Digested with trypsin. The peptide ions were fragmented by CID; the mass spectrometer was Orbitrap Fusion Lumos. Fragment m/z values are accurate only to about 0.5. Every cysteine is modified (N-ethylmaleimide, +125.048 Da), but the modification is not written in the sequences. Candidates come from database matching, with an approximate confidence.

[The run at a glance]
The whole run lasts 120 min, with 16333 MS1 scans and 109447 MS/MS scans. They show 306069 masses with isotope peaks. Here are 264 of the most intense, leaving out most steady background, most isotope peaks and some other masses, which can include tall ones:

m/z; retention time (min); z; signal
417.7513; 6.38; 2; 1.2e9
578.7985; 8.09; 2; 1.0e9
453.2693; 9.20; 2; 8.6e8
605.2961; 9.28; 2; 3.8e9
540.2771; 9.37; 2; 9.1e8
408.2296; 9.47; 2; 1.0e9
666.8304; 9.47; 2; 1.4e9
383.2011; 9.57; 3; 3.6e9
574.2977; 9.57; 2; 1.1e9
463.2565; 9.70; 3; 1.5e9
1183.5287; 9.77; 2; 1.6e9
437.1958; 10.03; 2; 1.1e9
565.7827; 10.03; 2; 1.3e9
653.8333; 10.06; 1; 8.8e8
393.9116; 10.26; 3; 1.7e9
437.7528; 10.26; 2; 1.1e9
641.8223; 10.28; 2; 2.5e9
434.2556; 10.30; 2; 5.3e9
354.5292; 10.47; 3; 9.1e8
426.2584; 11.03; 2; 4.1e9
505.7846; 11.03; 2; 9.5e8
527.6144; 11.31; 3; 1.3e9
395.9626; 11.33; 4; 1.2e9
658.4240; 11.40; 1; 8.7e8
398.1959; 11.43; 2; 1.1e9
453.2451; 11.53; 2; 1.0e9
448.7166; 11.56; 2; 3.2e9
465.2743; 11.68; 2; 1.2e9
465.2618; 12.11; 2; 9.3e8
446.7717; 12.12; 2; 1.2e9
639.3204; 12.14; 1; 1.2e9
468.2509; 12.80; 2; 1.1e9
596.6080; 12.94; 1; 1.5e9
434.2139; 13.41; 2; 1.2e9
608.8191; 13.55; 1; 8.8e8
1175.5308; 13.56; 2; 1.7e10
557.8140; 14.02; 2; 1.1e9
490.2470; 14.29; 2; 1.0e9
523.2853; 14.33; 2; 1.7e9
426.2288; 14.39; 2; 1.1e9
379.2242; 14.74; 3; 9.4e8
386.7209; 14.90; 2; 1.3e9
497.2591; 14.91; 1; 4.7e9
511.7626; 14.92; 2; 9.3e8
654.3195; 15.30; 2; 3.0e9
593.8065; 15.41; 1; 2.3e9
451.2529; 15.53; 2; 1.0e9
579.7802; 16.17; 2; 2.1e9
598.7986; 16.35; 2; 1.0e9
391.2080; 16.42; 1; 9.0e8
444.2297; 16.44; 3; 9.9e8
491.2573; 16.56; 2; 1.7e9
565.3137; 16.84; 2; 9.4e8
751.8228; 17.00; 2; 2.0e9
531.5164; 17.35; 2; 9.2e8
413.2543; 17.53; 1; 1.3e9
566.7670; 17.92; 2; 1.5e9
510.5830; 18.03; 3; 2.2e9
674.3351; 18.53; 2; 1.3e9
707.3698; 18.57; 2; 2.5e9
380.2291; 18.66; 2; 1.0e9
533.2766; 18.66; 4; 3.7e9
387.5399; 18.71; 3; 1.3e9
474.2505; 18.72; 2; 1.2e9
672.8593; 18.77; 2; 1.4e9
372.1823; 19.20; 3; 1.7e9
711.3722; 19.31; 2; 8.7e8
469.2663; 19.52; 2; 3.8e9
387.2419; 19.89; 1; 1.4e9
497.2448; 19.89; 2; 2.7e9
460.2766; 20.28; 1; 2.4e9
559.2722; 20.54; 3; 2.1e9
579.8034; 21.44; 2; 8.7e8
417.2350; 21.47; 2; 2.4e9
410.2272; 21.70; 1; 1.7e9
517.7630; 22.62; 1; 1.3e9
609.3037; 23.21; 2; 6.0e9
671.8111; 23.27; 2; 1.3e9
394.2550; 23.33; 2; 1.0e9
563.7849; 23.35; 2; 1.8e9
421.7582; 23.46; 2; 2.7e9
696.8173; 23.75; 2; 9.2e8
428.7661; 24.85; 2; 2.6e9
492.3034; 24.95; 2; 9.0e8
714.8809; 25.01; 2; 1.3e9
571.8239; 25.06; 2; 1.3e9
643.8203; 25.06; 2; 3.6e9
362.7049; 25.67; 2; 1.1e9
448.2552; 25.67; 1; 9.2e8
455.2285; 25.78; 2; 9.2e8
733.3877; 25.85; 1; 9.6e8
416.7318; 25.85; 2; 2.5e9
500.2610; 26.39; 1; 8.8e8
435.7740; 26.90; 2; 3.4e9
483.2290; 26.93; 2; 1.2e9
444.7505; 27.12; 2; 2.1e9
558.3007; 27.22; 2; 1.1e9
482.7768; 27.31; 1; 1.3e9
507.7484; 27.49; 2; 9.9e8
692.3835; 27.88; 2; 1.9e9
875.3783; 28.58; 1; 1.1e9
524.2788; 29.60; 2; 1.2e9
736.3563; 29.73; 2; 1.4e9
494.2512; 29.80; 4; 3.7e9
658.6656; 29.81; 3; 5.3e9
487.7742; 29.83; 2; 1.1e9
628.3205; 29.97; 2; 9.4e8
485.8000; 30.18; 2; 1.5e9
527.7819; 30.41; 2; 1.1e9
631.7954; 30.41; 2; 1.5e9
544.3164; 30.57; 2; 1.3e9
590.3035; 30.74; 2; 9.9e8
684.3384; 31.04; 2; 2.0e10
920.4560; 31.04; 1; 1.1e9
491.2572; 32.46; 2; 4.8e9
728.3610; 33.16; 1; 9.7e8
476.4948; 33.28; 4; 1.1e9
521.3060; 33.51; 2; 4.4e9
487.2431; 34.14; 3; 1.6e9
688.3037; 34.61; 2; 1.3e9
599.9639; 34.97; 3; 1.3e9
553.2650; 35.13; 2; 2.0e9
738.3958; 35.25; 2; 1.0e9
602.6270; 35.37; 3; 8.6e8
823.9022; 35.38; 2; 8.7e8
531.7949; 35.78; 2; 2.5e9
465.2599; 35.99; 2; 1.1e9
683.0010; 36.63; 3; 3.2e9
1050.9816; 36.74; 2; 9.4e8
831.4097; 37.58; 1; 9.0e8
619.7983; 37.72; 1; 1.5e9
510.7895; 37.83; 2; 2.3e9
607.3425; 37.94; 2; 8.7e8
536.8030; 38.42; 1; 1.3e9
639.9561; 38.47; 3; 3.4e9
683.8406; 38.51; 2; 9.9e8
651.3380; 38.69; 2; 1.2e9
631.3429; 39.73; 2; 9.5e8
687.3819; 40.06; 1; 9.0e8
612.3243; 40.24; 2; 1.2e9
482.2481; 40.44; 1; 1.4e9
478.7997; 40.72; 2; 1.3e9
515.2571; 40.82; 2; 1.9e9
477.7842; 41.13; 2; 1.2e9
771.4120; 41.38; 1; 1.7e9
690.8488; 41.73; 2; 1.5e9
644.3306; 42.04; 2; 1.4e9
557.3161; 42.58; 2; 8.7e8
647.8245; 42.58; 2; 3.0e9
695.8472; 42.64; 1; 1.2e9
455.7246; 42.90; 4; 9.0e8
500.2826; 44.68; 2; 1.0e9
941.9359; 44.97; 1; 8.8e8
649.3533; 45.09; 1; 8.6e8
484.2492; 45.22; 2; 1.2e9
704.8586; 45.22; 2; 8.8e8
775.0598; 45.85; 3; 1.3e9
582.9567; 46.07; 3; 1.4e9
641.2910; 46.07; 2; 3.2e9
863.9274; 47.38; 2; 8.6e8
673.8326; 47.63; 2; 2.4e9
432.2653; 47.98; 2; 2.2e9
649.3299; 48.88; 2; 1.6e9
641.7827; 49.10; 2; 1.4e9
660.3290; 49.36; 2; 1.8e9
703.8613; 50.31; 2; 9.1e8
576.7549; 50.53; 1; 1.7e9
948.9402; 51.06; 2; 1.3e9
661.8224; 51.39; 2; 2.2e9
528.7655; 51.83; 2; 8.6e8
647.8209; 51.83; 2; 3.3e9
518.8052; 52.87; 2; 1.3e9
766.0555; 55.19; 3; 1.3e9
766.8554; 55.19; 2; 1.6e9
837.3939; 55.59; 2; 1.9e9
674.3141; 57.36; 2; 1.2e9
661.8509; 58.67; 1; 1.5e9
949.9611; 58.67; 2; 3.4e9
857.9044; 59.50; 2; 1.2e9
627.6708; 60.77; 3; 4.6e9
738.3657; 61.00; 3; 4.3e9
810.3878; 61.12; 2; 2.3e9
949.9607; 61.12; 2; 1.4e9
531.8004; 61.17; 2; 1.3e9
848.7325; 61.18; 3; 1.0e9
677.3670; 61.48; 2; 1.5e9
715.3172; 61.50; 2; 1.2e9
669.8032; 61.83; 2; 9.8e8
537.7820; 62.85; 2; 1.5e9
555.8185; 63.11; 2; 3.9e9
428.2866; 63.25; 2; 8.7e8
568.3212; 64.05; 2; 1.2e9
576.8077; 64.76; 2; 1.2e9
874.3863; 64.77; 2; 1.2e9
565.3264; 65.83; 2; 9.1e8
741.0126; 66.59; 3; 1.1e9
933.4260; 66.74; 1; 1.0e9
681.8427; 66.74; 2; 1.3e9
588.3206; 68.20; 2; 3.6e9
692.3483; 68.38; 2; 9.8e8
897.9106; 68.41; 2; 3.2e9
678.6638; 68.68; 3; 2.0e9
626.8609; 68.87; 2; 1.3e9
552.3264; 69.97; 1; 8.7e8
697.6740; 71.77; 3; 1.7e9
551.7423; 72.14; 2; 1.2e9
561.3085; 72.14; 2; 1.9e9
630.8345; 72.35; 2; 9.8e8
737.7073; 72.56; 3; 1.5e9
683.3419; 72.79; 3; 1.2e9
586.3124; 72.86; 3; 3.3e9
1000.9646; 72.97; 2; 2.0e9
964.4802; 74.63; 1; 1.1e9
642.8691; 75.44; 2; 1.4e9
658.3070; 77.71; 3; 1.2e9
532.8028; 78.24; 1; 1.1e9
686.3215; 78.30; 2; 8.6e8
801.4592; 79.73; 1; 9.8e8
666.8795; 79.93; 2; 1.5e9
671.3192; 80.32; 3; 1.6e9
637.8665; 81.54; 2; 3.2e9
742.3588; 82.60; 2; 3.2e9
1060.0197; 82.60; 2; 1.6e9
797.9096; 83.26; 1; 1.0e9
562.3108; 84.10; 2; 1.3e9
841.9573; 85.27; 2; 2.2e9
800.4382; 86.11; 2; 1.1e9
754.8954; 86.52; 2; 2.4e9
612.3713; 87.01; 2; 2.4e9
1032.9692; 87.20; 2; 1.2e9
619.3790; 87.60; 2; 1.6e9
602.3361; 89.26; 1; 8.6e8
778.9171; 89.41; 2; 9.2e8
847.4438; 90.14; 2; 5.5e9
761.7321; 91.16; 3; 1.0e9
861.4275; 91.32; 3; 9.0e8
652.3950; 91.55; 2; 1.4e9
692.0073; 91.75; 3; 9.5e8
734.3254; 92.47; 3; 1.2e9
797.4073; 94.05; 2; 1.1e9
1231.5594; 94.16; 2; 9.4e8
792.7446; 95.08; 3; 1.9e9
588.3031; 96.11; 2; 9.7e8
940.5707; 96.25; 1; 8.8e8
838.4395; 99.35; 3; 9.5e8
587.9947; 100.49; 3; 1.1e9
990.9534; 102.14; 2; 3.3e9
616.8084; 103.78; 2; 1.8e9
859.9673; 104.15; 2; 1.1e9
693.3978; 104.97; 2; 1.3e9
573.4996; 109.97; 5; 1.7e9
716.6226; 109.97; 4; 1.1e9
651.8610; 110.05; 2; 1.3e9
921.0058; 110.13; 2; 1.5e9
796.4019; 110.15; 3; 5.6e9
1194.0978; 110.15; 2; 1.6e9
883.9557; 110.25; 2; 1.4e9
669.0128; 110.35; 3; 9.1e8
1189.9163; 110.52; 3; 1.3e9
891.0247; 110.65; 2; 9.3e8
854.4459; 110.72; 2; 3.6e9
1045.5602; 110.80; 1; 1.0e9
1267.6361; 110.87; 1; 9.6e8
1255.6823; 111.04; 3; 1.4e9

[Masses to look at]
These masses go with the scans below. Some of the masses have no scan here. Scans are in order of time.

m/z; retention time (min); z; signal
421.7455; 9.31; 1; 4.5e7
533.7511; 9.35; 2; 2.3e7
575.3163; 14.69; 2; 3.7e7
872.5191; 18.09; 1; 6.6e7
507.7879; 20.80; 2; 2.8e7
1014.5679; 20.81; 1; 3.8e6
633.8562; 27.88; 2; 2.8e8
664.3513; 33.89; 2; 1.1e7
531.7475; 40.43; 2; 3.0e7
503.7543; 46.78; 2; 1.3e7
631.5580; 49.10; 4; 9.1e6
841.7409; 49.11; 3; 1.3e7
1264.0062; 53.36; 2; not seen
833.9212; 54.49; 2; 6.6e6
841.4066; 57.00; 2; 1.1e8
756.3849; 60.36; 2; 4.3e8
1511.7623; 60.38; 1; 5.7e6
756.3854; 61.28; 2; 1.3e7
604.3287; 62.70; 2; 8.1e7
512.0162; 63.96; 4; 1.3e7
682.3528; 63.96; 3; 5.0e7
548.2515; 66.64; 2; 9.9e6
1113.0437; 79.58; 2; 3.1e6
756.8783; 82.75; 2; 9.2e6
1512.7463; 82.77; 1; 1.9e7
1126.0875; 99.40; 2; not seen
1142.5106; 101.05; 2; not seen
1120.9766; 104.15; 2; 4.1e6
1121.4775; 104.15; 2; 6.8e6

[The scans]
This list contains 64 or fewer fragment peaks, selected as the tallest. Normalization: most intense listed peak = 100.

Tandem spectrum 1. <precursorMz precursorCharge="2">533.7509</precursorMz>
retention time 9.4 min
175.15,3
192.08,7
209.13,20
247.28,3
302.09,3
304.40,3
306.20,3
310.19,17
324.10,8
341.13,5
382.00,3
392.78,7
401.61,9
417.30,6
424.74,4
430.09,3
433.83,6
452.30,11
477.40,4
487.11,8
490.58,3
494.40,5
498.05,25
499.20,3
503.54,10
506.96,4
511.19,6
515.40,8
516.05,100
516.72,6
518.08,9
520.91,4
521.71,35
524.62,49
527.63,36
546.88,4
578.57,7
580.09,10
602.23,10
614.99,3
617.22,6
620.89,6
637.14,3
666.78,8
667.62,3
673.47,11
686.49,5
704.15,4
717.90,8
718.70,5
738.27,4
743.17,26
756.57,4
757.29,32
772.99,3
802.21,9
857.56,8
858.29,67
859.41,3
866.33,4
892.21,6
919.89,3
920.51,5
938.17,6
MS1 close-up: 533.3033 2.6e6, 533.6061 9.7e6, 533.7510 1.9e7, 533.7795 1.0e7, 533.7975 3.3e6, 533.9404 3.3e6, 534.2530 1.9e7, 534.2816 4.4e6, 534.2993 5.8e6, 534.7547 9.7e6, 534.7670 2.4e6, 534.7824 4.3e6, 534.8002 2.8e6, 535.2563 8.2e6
Fragment matches:
175.15,y1 +R
417.30,y3 +IE
580.09,y4 +Y
743.17,y5 +Y
858.29,y6 +D
498.05,y7(2+) +H
209.13,b2 +AH
324.10,b3 +D
487.11,b4 +Y
892.21,b7 +YIE
524.62,parent-H2O(2+)
859.41,y6+i
Likeliest peptide: AHDYYIER
Probability correct: 0.99

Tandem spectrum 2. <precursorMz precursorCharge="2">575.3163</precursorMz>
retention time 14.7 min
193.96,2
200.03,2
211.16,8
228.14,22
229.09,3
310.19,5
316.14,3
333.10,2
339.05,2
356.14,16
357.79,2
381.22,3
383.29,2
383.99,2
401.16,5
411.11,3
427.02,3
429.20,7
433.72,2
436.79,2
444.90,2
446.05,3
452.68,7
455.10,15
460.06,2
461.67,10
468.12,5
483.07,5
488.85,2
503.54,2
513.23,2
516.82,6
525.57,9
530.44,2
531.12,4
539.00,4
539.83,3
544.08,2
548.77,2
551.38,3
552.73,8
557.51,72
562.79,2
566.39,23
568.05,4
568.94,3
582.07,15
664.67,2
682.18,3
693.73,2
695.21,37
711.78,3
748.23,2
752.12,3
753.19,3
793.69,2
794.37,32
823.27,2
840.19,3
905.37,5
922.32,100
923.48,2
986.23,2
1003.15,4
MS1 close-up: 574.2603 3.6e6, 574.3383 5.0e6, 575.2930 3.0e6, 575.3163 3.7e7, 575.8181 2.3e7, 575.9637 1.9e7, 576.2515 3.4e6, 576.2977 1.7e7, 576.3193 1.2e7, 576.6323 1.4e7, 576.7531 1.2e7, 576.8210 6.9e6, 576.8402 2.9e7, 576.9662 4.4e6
Fragment matches:
310.19,y2 +YK
381.22,y3 +A
468.12,y4 +S
582.07,y5 +N
695.21,y6 +I
794.37,y7 +V
922.32,y8 +Q
461.67,y8(2+)
525.57,y9(2+) +Q
228.14,b2 +VQ
356.14,b3 +Q
455.10,b4 +V
568.05,b5 +I
682.18,b6 +N
840.19,b8 +SA
905.37,y8-NH3
339.05,b3-NH3
823.27,b8-NH3
200.03,a2
566.39,parent-H2O(2+)
923.48,y8+i
Likeliest peptide: VQQVINSAYK
Probability correct: 0.99

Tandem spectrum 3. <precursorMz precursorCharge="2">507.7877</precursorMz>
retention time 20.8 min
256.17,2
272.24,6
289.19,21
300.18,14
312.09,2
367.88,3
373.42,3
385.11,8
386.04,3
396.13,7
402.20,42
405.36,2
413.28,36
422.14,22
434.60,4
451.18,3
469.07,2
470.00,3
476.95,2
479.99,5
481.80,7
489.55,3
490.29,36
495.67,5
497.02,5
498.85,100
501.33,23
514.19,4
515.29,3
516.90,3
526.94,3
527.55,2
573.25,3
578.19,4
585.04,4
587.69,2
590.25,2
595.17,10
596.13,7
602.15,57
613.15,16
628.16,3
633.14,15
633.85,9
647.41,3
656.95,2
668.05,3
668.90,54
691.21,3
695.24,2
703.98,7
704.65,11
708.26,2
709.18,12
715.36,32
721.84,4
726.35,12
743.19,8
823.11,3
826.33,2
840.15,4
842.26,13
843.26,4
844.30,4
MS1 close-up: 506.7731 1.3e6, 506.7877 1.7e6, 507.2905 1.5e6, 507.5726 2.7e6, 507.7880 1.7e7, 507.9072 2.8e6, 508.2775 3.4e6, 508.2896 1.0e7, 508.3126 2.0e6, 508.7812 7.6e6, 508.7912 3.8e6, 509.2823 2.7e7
Fragment matches:
289.19,y2 +NR
402.20,y3 +L
501.33,y4 +V
602.15,y5 +T
715.36,y6 +L
422.14,y7(2+) +Q
300.18,b3 +GNQ
413.28,b4 +L
514.19,b5 +T
613.15,b6 +V
726.35,b7 +L
396.13,b4-NH3
595.17,b6-H2O
385.11,y3-NH3 or a4
498.85,parent-H2O(2+)
Likeliest peptide: GNQLTVLNR
Probability correct: 0.99

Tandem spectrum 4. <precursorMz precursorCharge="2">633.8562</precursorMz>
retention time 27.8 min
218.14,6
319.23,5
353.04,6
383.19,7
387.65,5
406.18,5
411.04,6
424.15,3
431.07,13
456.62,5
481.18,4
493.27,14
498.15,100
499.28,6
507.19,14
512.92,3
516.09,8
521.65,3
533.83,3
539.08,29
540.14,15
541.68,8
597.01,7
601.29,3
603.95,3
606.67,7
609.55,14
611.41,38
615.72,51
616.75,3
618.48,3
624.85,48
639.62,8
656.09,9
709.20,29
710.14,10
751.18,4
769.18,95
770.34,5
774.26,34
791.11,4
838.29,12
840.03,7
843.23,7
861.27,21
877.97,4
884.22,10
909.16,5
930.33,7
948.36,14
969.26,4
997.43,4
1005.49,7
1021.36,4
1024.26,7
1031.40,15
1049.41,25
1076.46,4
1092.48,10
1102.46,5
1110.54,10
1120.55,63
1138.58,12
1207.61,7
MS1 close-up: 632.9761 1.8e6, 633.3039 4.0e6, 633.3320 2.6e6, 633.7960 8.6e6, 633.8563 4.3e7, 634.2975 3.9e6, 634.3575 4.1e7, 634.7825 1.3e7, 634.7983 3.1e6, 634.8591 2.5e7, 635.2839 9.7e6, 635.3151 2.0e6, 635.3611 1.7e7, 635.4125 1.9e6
Fragment matches:
218.14,y2 +AK
319.23,y3 +T
406.18,y4 +S
493.27,y5 +S
656.09,y6 +Y
769.18,y7 +I
884.22,y8 +D
997.43,y9 +I
1110.54,y10 +L
383.19,b3 +RLI
498.15,b4 +D
611.41,b5 +I
774.26,b6 +Y
861.27,b7 +S
431.07,b7(2+)
948.36,b8 +S
1049.41,b9 +T
1120.55,b10 +A
751.18,y7-H2O
481.18,b4-NH3
843.23,b7-H2O
930.33,b8-H2O
1031.40,b9-H2O
1102.46,b10-H2O
1092.48,y10-H2O or a10
624.85,parent-H2O(2+)
770.34,y7+i
Likeliest peptide: RLIDIYSSTAK
Probability correct: 0.99

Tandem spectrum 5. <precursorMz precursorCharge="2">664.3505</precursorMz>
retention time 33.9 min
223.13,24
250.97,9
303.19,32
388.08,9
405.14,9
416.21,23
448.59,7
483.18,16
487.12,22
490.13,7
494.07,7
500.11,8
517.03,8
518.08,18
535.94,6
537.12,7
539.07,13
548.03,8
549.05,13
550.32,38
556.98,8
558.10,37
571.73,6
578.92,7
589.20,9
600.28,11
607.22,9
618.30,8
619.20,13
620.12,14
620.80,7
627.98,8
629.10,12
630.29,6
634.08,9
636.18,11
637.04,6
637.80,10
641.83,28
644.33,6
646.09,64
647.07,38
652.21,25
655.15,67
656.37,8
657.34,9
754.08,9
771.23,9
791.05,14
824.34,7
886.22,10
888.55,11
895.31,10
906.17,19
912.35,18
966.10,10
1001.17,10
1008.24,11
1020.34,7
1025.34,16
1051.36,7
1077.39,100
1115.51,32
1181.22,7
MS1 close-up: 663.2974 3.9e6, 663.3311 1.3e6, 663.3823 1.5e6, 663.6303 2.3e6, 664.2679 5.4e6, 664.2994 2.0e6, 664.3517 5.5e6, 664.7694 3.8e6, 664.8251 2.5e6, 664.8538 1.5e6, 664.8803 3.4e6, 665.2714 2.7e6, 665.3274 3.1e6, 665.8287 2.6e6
Fragment matches:
303.19,y3 +GAR
416.21,y4 +I
487.12,y5 +A
600.28,y6 +L
657.34,y7 +G
771.23,y8 +N
1115.51,y11 +NDD
558.10,y11(2+)
912.35,b9
1025.34,b10 +I
539.07,b5-H2O
824.34,b8-NH3
895.31,b9-NH3
655.15,parent-H2O(2+)
Likeliest peptide: VINDDNGLAIGAR
Probability correct: 0.99

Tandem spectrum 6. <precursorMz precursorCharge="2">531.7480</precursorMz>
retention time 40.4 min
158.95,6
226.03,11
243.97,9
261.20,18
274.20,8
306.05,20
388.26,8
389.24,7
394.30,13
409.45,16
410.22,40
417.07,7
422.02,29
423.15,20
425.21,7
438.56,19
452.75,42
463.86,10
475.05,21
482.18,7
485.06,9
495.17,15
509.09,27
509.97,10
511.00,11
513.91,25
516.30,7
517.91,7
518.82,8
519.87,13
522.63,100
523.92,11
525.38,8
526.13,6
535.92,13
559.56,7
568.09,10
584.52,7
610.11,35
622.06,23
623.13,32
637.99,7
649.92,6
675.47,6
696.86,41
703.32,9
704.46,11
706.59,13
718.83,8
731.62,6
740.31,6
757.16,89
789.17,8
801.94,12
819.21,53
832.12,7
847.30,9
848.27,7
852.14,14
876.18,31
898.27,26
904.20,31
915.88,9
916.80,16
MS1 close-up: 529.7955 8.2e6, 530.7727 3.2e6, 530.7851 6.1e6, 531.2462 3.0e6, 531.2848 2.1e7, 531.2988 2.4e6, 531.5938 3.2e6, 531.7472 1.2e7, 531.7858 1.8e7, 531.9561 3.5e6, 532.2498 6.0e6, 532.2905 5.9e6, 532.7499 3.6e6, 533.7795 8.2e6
Fragment matches:
261.20,y2 +NK
495.17,y4 +YA
610.11,y5 +D
757.16,y6 +F
904.20,y7 +F
452.75,y7(2+)
158.95,b2 +TG
306.05,b3 +F
568.09,b5 +FD
243.97,y2-NH3
740.31,y6-NH3
898.27,b8-H2O
522.63,parent-H2O(2+)
Likeliest peptide: TGFFDYANK
Probability correct: 0.99

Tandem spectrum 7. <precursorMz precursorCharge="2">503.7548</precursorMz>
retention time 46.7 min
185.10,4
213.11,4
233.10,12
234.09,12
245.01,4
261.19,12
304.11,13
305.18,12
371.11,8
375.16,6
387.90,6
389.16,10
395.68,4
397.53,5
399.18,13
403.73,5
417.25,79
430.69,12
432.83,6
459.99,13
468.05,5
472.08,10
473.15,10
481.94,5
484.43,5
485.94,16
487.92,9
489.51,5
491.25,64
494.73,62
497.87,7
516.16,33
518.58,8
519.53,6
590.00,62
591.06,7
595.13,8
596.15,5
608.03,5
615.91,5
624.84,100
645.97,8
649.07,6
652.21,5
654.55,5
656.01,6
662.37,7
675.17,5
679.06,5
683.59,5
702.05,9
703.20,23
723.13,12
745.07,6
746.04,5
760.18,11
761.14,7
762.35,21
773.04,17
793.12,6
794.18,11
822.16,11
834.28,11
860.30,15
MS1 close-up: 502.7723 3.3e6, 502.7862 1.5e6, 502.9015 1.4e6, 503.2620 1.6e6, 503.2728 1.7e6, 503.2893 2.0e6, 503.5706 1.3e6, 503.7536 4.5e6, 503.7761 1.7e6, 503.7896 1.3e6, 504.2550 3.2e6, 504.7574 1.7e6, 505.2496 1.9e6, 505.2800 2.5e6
Fragment matches:
491.25,y4
590.00,y5 +V
703.20,y6 +L
834.28,y7 +M
304.11,b3 +GDM
417.25,b4 +L
516.16,b5 +V
702.05,b6 +W
860.30,b8 +AS
399.18,b4-H2O
494.73,parent-H2O(2+)
591.06,y5+i
Likeliest peptide: GDMLVWASK
Probability correct: 0.99

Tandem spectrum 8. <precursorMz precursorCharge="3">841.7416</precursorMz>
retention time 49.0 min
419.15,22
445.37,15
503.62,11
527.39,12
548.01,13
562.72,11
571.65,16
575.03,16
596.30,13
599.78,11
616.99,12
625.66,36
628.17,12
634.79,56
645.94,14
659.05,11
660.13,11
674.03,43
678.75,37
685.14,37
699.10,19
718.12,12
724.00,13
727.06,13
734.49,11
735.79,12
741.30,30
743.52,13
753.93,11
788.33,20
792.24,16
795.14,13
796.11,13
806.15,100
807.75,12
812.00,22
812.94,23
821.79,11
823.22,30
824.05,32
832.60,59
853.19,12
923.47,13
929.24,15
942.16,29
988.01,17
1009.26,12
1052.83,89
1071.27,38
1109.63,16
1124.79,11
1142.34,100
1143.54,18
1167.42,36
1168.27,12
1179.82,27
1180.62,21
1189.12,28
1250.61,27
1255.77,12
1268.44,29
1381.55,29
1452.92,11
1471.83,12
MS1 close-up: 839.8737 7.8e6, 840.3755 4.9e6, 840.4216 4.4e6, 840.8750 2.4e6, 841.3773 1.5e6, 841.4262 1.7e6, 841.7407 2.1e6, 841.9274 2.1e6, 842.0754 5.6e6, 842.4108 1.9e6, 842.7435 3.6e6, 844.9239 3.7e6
Fragment matches:
419.15,y4
548.01,y5 +E
685.14,y6 +H
942.16,y8 +EQ
1071.27,y9 +E
1142.34,y10 +A
571.65,y10(2+)
628.17,y11(2+) +I
678.75,y12(2+) +T
674.03,y18(3+)
788.33,b7
445.37,b8(2+) +T
1167.42,b10 +YD
1268.44,b11 +T
634.79,b11(2+)
1381.55,b12 +I
1052.83,b18(2+)
1189.12,b21(2+) +NGT
625.66,b11-H2O(2+)
727.06,b13(2+) or y13-H2O(2+)
1143.54,y10+i
1168.27,b10+i
Likeliest peptide: RSFLAVNTYDTIAEEQHENGTK
Probability correct: 0.99

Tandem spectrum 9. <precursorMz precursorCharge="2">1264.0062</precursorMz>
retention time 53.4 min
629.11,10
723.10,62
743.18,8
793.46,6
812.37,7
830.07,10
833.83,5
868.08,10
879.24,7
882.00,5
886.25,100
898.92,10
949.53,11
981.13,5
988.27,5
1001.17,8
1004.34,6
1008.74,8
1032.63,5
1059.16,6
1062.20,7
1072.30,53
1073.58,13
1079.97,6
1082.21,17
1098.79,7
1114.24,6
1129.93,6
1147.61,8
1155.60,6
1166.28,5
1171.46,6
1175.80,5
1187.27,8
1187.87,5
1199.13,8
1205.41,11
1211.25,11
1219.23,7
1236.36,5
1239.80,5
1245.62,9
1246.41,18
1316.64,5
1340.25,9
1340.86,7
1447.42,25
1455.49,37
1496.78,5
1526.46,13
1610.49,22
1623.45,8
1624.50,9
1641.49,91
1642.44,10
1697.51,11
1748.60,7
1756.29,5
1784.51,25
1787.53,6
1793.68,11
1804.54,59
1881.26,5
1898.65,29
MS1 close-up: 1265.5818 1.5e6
Fragment matches:
723.10,y7
886.25,y8 +Y
1001.17,y9 +D
1072.30,y10 +A
1187.27,y11 +D
1447.42,y13 +ME
1610.49,y14 +Y
1697.51,y15 +S
1784.51,y16 +S
1898.65,y17 +N
1082.21,y19(2+) +HQ
629.11,b5
743.18,b6 +N
830.07,b7 +S
1211.25,b10 +SYM
1340.25,b11 +E
1455.49,b12 +D
1526.46,b13 +A
1641.49,b14 +D
1804.54,b15 +Y
1062.20,b9-H2O
1623.45,b14-H2O
1624.50,b14-NH3
1787.53,b15-NH3
1642.44,b14+i
Likeliest peptide: [Acetyl]-SSFHQNSSYMEDADYPGYSGSR
Probability correct: 0.99

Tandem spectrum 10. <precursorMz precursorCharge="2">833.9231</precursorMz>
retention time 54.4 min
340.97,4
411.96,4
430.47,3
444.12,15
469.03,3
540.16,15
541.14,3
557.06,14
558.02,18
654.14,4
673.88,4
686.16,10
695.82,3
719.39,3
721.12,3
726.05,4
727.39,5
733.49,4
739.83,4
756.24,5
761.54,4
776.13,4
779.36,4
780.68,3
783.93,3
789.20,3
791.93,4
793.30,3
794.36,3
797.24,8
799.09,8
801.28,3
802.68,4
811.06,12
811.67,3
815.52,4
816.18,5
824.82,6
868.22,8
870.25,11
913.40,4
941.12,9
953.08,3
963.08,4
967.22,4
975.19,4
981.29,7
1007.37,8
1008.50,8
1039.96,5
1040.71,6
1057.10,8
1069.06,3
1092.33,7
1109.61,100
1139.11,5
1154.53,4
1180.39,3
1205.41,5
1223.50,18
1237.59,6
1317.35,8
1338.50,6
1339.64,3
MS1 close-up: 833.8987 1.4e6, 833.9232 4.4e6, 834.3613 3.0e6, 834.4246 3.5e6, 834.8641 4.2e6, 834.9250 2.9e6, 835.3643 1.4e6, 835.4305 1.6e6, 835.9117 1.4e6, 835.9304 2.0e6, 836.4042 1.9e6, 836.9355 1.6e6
Fragment matches:
444.12,y4
557.06,y5 +L
686.16,y6 +E
870.25,y8 +AL
941.12,y9 +A
1109.61,y11 +PA
1180.39,y12 +A
1237.59,y13 +G
1338.50,y14 +T
558.02,b6
726.05,b8 +PA
797.24,b9 +A
868.22,b10 +A
981.29,b11 +L
1223.50,b13 +EL
411.96,b4-H2O
469.03,b5-H2O
1205.41,b13-H2O
540.16,b6-H2O or y5-NH3
1339.64,y14+i
Likeliest peptide: AEQTGAPAAALELPDGR
Probability correct: 0.99

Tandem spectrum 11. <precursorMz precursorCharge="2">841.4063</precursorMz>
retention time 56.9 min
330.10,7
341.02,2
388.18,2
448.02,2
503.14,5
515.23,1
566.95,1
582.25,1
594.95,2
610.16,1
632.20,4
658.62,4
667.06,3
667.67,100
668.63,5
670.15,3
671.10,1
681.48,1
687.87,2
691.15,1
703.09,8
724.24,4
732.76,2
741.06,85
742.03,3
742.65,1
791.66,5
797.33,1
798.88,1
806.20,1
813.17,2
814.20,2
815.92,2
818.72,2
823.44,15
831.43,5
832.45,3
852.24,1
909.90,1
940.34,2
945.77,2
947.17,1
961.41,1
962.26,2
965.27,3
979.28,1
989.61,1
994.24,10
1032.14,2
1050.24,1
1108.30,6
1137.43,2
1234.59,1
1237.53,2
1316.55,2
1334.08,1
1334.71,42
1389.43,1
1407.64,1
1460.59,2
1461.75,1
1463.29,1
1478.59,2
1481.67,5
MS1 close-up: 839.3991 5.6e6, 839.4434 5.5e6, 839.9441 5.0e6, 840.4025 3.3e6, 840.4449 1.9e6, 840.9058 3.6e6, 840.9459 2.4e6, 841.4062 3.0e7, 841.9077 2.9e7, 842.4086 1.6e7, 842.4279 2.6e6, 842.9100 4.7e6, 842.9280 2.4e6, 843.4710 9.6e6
Fragment matches:
388.18,y4
503.14,y5 +D
632.20,y6 +E
703.09,y7 +A
831.43,y8 +Q
994.24,y9 +Y
1108.30,y10 +N
1237.53,y11 +E
1334.71,y12 +P
667.67,y12(2+)
1481.67,y13 +F
741.06,y13(2+)
791.66,y14(2+) +T
813.17,y8-H2O
330.10,b3-H2O
670.15,b6-H2O
962.26,b8-NH3
823.44,a7
Likeliest peptide: VTFPENYQAEDLAGK
Probability correct: 0.99

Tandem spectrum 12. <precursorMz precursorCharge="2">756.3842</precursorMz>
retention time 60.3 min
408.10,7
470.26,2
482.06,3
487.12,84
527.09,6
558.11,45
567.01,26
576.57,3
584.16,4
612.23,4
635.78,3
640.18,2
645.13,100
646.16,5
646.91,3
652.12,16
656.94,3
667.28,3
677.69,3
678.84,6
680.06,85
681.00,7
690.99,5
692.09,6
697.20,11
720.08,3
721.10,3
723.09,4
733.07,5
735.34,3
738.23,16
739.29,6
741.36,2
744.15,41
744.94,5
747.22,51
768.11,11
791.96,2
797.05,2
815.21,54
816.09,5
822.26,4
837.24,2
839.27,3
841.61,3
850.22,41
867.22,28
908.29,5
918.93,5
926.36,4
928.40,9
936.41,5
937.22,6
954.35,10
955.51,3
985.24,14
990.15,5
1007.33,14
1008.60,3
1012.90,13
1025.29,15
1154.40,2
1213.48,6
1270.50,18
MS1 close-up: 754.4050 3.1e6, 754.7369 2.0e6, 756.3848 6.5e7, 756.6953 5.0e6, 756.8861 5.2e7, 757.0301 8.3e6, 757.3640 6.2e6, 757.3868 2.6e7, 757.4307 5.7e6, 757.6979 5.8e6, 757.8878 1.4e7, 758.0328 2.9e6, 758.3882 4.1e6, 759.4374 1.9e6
Fragment matches:
487.12,y5
558.11,y6 +A
645.13,y7 +S
744.15,y8 +V
815.21,y9 +A
408.10,y9(2+)
928.40,y10 +L
985.24,y11 +G
1213.48,y12 +C
1270.50,y13 +G
635.78,y13(2+)
527.09,b4
584.16,b5 +G
697.20,b6 +L
768.11,b7 +A
867.22,b8 +V
954.35,b9 +S
1025.29,b10 +A
567.01,b5-NH3
680.06,b6-NH3
850.22,b8-NH3
937.22,b9-NH3
1007.33,b10-H2O
839.27,a8
747.22,parent-H2O(2+)
646.16,y7+i
681.00,b6-NH3+i
816.09,y9+i
955.51,b9+i
Likeliest peptide: QLGCGLAVSAPGSAR
Probability correct: 0.99

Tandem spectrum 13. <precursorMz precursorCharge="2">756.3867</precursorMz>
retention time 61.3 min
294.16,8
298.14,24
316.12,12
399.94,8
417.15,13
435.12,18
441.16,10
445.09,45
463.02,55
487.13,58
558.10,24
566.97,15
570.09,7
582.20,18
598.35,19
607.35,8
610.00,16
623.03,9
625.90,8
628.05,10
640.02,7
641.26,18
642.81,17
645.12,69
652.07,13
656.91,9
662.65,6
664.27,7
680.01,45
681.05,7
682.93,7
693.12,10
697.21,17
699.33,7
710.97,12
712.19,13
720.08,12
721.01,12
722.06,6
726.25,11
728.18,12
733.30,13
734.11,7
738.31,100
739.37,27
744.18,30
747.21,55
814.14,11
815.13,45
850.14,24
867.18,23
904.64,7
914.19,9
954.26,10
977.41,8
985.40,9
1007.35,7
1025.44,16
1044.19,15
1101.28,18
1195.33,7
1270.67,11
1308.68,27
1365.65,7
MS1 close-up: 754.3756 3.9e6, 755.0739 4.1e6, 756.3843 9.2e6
The same precursor as scan 12. Shared peaks include that scan's b10, y5, y6, y7, y8, y9, y11 and y13.
Fragment matches:
487.13,y5
558.10,y6 +A
645.12,y7 +S
744.18,y8 +V
815.13,y9 +A
985.40,y11 +GL
607.35,y12(2+) +C
1270.67,y13 +G
697.21,b6
867.18,b8 +AV
954.26,b9 +S
1025.44,b10 +A
628.05,y7-NH3
726.25,y8-H2O
1195.33,y12-H2O
1365.65,y14-H2O
566.97,b5-NH3
680.01,b6-NH3
850.14,b8-NH3
1007.35,b10-H2O
747.21,parent-H2O(2+)
681.05,b6-NH3+i
Likeliest peptide: QLGCGLAVSAPGSAR
Probability correct: 0.99

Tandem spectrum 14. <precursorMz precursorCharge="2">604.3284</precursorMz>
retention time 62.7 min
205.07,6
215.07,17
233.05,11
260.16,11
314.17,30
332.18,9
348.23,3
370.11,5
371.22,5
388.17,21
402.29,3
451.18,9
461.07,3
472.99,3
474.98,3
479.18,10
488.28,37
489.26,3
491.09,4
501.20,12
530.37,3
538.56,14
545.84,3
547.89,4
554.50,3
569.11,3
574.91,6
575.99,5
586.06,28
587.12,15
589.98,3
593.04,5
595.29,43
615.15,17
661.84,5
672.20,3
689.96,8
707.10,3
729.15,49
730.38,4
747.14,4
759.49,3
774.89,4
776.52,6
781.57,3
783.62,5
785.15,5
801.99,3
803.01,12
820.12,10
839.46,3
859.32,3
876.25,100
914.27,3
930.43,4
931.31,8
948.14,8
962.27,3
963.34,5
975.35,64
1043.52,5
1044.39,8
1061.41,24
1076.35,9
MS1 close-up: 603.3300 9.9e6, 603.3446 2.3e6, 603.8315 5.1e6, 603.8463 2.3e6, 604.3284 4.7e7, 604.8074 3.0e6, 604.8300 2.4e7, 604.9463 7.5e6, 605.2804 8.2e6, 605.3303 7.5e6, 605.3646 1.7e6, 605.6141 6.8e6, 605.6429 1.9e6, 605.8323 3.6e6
Fragment matches:
260.16,y2 +IK
388.17,y3 +Q
501.20,y4 +I
615.15,y5 +N
729.15,y6 +N
876.25,y7 +F
975.35,y8 +V
488.28,y8(2+)
1076.35,y9 +T
538.56,y9(2+)
233.05,b2 +MT
332.18,b3 +V
479.18,b4 +F
593.04,b5 +N
707.10,b6 +N
820.12,b7 +I
1061.41,b9 +QI
370.11,y3-H2O
859.32,y7-NH3
215.07,b2-H2O
314.17,b3-H2O
461.07,b4-H2O
930.43,b8-H2O
931.31,b8-NH3
1043.52,b9-H2O
1044.39,b9-NH3
205.07,a2
451.18,a4
595.29,parent-H2O(2+)
Likeliest peptide: MTVFNNIQIK
Probability correct: 0.99

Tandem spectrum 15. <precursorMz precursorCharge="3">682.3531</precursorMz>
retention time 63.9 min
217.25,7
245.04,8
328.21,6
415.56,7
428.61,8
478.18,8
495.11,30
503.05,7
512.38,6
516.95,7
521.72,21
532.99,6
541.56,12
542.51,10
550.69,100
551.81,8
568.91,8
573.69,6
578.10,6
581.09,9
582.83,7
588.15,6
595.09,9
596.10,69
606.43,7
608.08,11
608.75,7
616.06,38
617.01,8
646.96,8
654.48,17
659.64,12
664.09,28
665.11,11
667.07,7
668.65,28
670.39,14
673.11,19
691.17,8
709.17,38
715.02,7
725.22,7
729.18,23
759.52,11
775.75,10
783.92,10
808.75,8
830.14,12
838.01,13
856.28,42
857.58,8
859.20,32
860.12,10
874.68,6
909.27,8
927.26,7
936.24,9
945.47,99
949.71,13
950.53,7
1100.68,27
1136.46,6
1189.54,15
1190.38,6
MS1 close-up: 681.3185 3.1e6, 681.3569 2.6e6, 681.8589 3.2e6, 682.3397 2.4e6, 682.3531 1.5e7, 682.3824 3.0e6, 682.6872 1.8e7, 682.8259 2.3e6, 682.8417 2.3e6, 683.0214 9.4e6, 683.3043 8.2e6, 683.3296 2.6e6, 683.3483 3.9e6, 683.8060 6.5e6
Fragment matches:
495.11,y4
596.10,y5 +T
709.17,y6 +L
856.28,y7 +F
428.61,y7(2+)
550.69,y9(2+) +PF
608.08,y10(2+) +D
516.95,b5
616.06,b6 +V
729.18,b7 +I
830.14,b8 +T
415.56,b8(2+)
521.72,b10(2+) +DP
1189.54,b11 +F
595.09,b11(2+)
668.65,b12(2+) +F
725.22,b13(2+) +L
775.75,b14(2+) +T
949.71,b17(2+) +PNH
578.10,y5-H2O
691.17,y6-H2O
927.26,b9-H2O
659.64,b12-H2O(2+)
588.15,a6
945.47,b9 or y17(2+)
617.01,b6+i
1190.38,b11+i
Likeliest peptide: RSESGVITDPFFLTPNHK
Probability correct: 0.99

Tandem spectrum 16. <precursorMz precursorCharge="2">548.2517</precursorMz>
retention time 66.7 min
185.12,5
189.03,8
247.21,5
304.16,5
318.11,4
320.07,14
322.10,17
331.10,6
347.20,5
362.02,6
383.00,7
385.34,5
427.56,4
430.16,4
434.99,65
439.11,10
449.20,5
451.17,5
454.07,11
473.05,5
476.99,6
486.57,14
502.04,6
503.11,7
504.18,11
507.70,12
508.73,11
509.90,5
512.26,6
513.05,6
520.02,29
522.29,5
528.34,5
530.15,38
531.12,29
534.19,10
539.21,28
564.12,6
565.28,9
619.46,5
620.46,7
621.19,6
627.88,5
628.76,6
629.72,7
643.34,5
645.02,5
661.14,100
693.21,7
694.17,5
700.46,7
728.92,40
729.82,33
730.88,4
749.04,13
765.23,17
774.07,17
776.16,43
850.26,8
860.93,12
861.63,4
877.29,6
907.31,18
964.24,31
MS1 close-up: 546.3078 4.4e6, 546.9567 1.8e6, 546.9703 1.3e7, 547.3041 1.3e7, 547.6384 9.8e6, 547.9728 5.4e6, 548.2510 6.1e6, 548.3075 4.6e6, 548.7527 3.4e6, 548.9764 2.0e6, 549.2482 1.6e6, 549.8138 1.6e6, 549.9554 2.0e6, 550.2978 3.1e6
Fragment matches:
322.10,y2 +FR
451.17,y3 +E
564.12,y4 +L
661.14,y5 +P
331.10,y5(2+)
776.16,y6 +D
907.31,y7 +M
454.07,y7(2+)
964.24,y8 +G
189.03,b2 +MG
320.07,b3 +M
434.99,b4 +D
645.02,b6 +PL
774.07,b7 +E
643.34,y5-H2O
539.21,parent-H2O(2+)
Likeliest peptide: MGMDPLEFR
Probability correct: 0.99

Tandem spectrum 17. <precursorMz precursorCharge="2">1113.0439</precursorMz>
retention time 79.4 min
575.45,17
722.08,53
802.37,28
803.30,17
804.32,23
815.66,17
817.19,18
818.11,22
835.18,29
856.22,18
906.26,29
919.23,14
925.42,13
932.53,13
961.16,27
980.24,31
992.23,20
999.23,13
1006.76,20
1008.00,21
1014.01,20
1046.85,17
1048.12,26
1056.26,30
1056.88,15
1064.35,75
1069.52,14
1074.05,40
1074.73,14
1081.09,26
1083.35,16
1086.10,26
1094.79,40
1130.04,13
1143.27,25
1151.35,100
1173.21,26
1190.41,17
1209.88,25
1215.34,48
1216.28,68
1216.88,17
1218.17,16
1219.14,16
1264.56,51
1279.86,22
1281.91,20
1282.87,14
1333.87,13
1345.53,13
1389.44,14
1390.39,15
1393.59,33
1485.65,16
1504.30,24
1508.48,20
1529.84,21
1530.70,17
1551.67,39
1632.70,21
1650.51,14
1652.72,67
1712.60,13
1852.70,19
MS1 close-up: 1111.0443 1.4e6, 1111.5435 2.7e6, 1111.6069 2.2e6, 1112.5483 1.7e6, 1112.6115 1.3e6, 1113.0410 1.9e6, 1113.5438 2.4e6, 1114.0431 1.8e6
Fragment matches:
722.08,y6
835.18,y7 +L
906.26,y8 +A
1064.35,y10 +GT
1151.35,y11 +S
1264.56,y12 +I
1393.59,y13 +E
1551.67,y15 +GT
1652.72,y16 +T
1852.70,y18 +EA
992.23,y19(2+) +M
961.16,b9
1390.39,b14
1650.51,b16 +LF
817.19,y7-H2O
1143.27,b11-H2O
1485.65,b15-H2O
1632.70,b16-H2O
804.32,a8
1056.26,y20(2+) or b10-H2O
Likeliest peptide: IQMEATGTEISGTALFNNEAK
Probability correct: 0.99

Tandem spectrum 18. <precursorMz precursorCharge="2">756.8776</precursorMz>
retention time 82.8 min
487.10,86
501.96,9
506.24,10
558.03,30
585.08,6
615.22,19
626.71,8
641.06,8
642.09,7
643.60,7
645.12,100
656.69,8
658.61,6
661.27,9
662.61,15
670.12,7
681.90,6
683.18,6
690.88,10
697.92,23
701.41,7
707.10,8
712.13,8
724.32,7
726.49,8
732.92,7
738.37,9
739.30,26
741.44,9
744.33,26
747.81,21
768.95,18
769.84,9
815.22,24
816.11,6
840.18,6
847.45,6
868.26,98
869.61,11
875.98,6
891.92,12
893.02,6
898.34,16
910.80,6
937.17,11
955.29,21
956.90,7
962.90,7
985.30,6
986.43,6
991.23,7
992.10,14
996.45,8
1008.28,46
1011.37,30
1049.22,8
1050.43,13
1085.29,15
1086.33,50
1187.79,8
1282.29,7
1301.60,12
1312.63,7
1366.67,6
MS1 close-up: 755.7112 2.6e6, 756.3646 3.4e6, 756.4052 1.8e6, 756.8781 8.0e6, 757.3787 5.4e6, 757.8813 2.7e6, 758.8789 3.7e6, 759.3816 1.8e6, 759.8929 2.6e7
Compared with scan 13, this peptide measures about 0.98 Da heavier. Recurring here: that scan's y5, y6, y7, y8, y9 and y11.
Fragment matches:
487.10,y5
558.03,y6 +A
645.12,y7 +S
744.33,y8 +V
815.22,y9 +A
985.30,y11 +GL
585.08,b5
868.26,b8 +LAV
955.29,b9 +S
683.18,y14-H2O(2+)
937.17,b9-H2O
1008.28,b10-H2O
670.12,a6
840.18,a8
747.81,parent-H2O(2+)
816.11,y9+i
Likeliest peptide: Q[Deamidated]LGCGLAVSAPGSAR
Probability correct: 0.98

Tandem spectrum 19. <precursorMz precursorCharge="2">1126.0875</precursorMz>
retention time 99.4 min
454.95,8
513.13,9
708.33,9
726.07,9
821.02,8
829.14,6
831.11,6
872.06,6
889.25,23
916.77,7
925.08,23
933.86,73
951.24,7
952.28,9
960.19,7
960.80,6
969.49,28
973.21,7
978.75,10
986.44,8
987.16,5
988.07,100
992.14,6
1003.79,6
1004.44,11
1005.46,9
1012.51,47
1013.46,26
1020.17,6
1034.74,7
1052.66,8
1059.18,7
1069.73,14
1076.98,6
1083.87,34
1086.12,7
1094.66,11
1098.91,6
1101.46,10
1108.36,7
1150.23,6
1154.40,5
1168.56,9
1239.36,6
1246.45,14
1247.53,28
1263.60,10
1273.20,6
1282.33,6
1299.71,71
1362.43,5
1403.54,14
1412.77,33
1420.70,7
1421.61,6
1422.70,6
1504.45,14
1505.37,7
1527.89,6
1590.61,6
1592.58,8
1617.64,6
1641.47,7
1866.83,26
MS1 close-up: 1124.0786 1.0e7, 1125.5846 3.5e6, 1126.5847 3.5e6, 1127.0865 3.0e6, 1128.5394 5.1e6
Fragment matches:
513.13,y4
726.07,y6 +NV
889.25,y7 +Y
988.07,y8 +V
1101.46,y9 +I
1299.71,y11 +PT
1412.77,y12 +L
1866.83,y17
933.86,y17(2+)
969.49,y18(2+) +A
1069.73,y20(2+) +IS
952.28,b10
1263.60,b13 +PTI
708.33,y6-H2O
925.08,y17-H2O(2+)
1246.45,b13-NH3
Likeliest peptide: IISAPAGNDLPTIVYNVNHDK
Probability correct: 0.99

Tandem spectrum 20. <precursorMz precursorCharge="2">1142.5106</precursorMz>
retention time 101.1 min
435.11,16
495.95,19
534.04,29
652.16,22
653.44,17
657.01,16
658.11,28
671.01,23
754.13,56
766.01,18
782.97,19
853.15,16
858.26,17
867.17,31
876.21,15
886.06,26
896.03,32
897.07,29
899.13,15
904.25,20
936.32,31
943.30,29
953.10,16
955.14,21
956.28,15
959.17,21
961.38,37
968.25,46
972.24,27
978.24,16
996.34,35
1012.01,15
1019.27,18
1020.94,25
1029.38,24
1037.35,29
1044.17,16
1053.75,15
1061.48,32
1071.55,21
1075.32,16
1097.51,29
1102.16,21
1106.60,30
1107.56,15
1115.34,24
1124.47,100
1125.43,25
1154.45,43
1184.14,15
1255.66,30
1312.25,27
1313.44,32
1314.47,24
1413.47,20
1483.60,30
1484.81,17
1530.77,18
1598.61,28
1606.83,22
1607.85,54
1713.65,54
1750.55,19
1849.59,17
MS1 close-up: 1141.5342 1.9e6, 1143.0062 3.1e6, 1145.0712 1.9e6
Fragment matches:
435.11,y3 +MER
534.04,y4 +V
754.13,y6 +GY
867.17,y7 +L
968.25,y8 +T
1097.51,y9 +E
1154.45,y10 +G
1255.66,y11 +T
1483.60,y12 +C
1598.61,y13 +D
1713.65,y14 +D
1029.38,b8
1530.77,b13
1750.55,b15 +GY
1849.59,b16 +V
Likeliest peptide: LETNIDDCTGETLGYVMER
Probability correct: 0.99

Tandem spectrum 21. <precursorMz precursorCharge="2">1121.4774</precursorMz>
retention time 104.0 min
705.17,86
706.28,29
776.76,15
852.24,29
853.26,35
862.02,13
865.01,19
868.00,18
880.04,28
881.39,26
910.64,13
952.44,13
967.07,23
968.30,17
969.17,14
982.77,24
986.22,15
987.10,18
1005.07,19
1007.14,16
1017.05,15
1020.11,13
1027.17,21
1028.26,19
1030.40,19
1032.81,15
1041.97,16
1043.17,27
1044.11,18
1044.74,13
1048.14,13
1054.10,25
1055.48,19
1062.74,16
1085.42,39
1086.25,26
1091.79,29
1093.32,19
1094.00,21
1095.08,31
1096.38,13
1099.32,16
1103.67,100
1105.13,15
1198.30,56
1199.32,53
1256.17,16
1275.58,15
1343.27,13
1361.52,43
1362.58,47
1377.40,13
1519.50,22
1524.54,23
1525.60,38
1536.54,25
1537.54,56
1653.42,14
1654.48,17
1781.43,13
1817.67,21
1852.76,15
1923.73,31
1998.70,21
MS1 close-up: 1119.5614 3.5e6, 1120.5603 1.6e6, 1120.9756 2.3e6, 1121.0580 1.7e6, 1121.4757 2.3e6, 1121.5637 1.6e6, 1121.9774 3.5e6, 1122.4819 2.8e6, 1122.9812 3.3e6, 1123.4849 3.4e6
Fragment matches:
705.17,y7
852.24,y8 +F
967.07,y9 +D
1054.10,y10 +S
1198.30,y12 +SG
1361.52,y13 +Y
1524.54,y14 +Y
1653.42,y15 +E
880.04,b6
1043.17,b7 +Y
1536.54,b12
1093.32,y11-H2O
862.02,b6-H2O
1256.17,b10-H2O
1519.50,b12-NH3
706.28,y7+i
1044.11,b7+i
1199.32,y12+i
1654.48,y15+i
Likeliest peptide: NYFYEYYSGSDFPFAADGK as its M+1 isotope
Probability correct: 0.85
Other candidates: N[Deamidated]YFYEYYSGSDFPFAADGK (prob. 0.10)
A deamidated peptide is hard to tell from a heavier isotope of the unmodified one.

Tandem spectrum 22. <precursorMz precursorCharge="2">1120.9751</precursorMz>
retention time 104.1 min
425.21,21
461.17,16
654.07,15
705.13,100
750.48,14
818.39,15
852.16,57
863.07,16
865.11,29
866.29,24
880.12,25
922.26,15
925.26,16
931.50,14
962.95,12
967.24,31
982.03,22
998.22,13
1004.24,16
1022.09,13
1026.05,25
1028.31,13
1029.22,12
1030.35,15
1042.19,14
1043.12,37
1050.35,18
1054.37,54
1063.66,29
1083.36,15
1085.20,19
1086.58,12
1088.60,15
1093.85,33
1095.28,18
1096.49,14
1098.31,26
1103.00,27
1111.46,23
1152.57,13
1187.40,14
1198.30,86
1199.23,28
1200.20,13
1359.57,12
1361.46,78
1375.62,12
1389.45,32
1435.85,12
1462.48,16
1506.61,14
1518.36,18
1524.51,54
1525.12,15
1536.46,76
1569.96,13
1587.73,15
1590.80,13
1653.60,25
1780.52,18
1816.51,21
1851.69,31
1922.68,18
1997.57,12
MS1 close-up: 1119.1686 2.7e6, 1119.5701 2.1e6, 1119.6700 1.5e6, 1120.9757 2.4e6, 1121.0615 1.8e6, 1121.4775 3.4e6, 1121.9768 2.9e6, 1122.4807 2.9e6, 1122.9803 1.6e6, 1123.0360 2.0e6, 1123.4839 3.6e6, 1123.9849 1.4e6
Fragment matches:
461.17,y5
705.13,y7 +PF
852.16,y8 +F
967.24,y9 +D
1054.37,y10 +S
1111.46,y11 +G
1198.30,y12 +S
1361.46,y13 +Y
1524.51,y14 +Y
1653.60,y15 +E
1816.51,y16 +Y
425.21,b3 +NYF
880.12,b6 +YEY
1043.12,b7 +Y
1187.40,b9 +SG
1389.45,b11 +SD
1536.46,b12 +F
1780.52,b14 +PF
1851.69,b15 +A
1922.68,b16 +A
1506.61,y14-H2O
818.39,y15-H2O(2+)
863.07,b6-NH3
1518.36,b12-H2O
1199.23,y12+i
Likeliest peptide: NYFYEYYSGSDFPFAADGK
Probability correct: 0.99

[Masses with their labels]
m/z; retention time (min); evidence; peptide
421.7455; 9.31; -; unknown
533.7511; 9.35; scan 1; AHDYYIER
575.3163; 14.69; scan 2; VQQVINSAYK
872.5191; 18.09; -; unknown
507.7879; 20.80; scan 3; GNQLTVLNR
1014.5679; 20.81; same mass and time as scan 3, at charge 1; GNQLTVLNR
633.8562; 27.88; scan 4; RLIDIYSSTAK
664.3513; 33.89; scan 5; VINDDNGLAIGAR
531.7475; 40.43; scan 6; TGFFDYANK
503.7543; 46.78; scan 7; GDMLVWASK
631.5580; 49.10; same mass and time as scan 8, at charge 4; RSFLAVNTYDTIAEEQHENGTK
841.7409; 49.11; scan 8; RSFLAVNTYDTIAEEQHENGTK
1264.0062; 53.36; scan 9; [Acetyl]-SSFHQNSSYMEDADYPGYSGSR
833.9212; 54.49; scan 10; AEQTGAPAAALELPDGR
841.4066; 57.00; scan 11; VTFPENYQAEDLAGK
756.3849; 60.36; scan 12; QLGCGLAVSAPGSAR
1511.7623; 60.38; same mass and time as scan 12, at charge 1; QLGCGLAVSAPGSAR
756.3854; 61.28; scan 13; QLGCGLAVSAPGSAR
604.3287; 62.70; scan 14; MTVFNNIQIK
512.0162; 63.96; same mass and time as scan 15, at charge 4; RSESGVITDPFFLTPNHK
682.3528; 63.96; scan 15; RSESGVITDPFFLTPNHK
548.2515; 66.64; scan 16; MGMDPLEFR
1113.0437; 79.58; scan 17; IQMEATGTEISGTALFNNEAK
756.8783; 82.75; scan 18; Q[Deamidated]LGCGLAVSAPGSAR
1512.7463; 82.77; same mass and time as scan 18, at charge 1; Q[Deamidated]LGCGLAVSAPGSAR
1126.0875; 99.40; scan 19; IISAPAGNDLPTIVYNVNHDK
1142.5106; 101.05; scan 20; LETNIDDCTGETLGYVMER
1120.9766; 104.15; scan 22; NYFYEYYSGSDFPFAADGK
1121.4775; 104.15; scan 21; NYFYEYYSGSDFPFAADGK as its M+1 isotope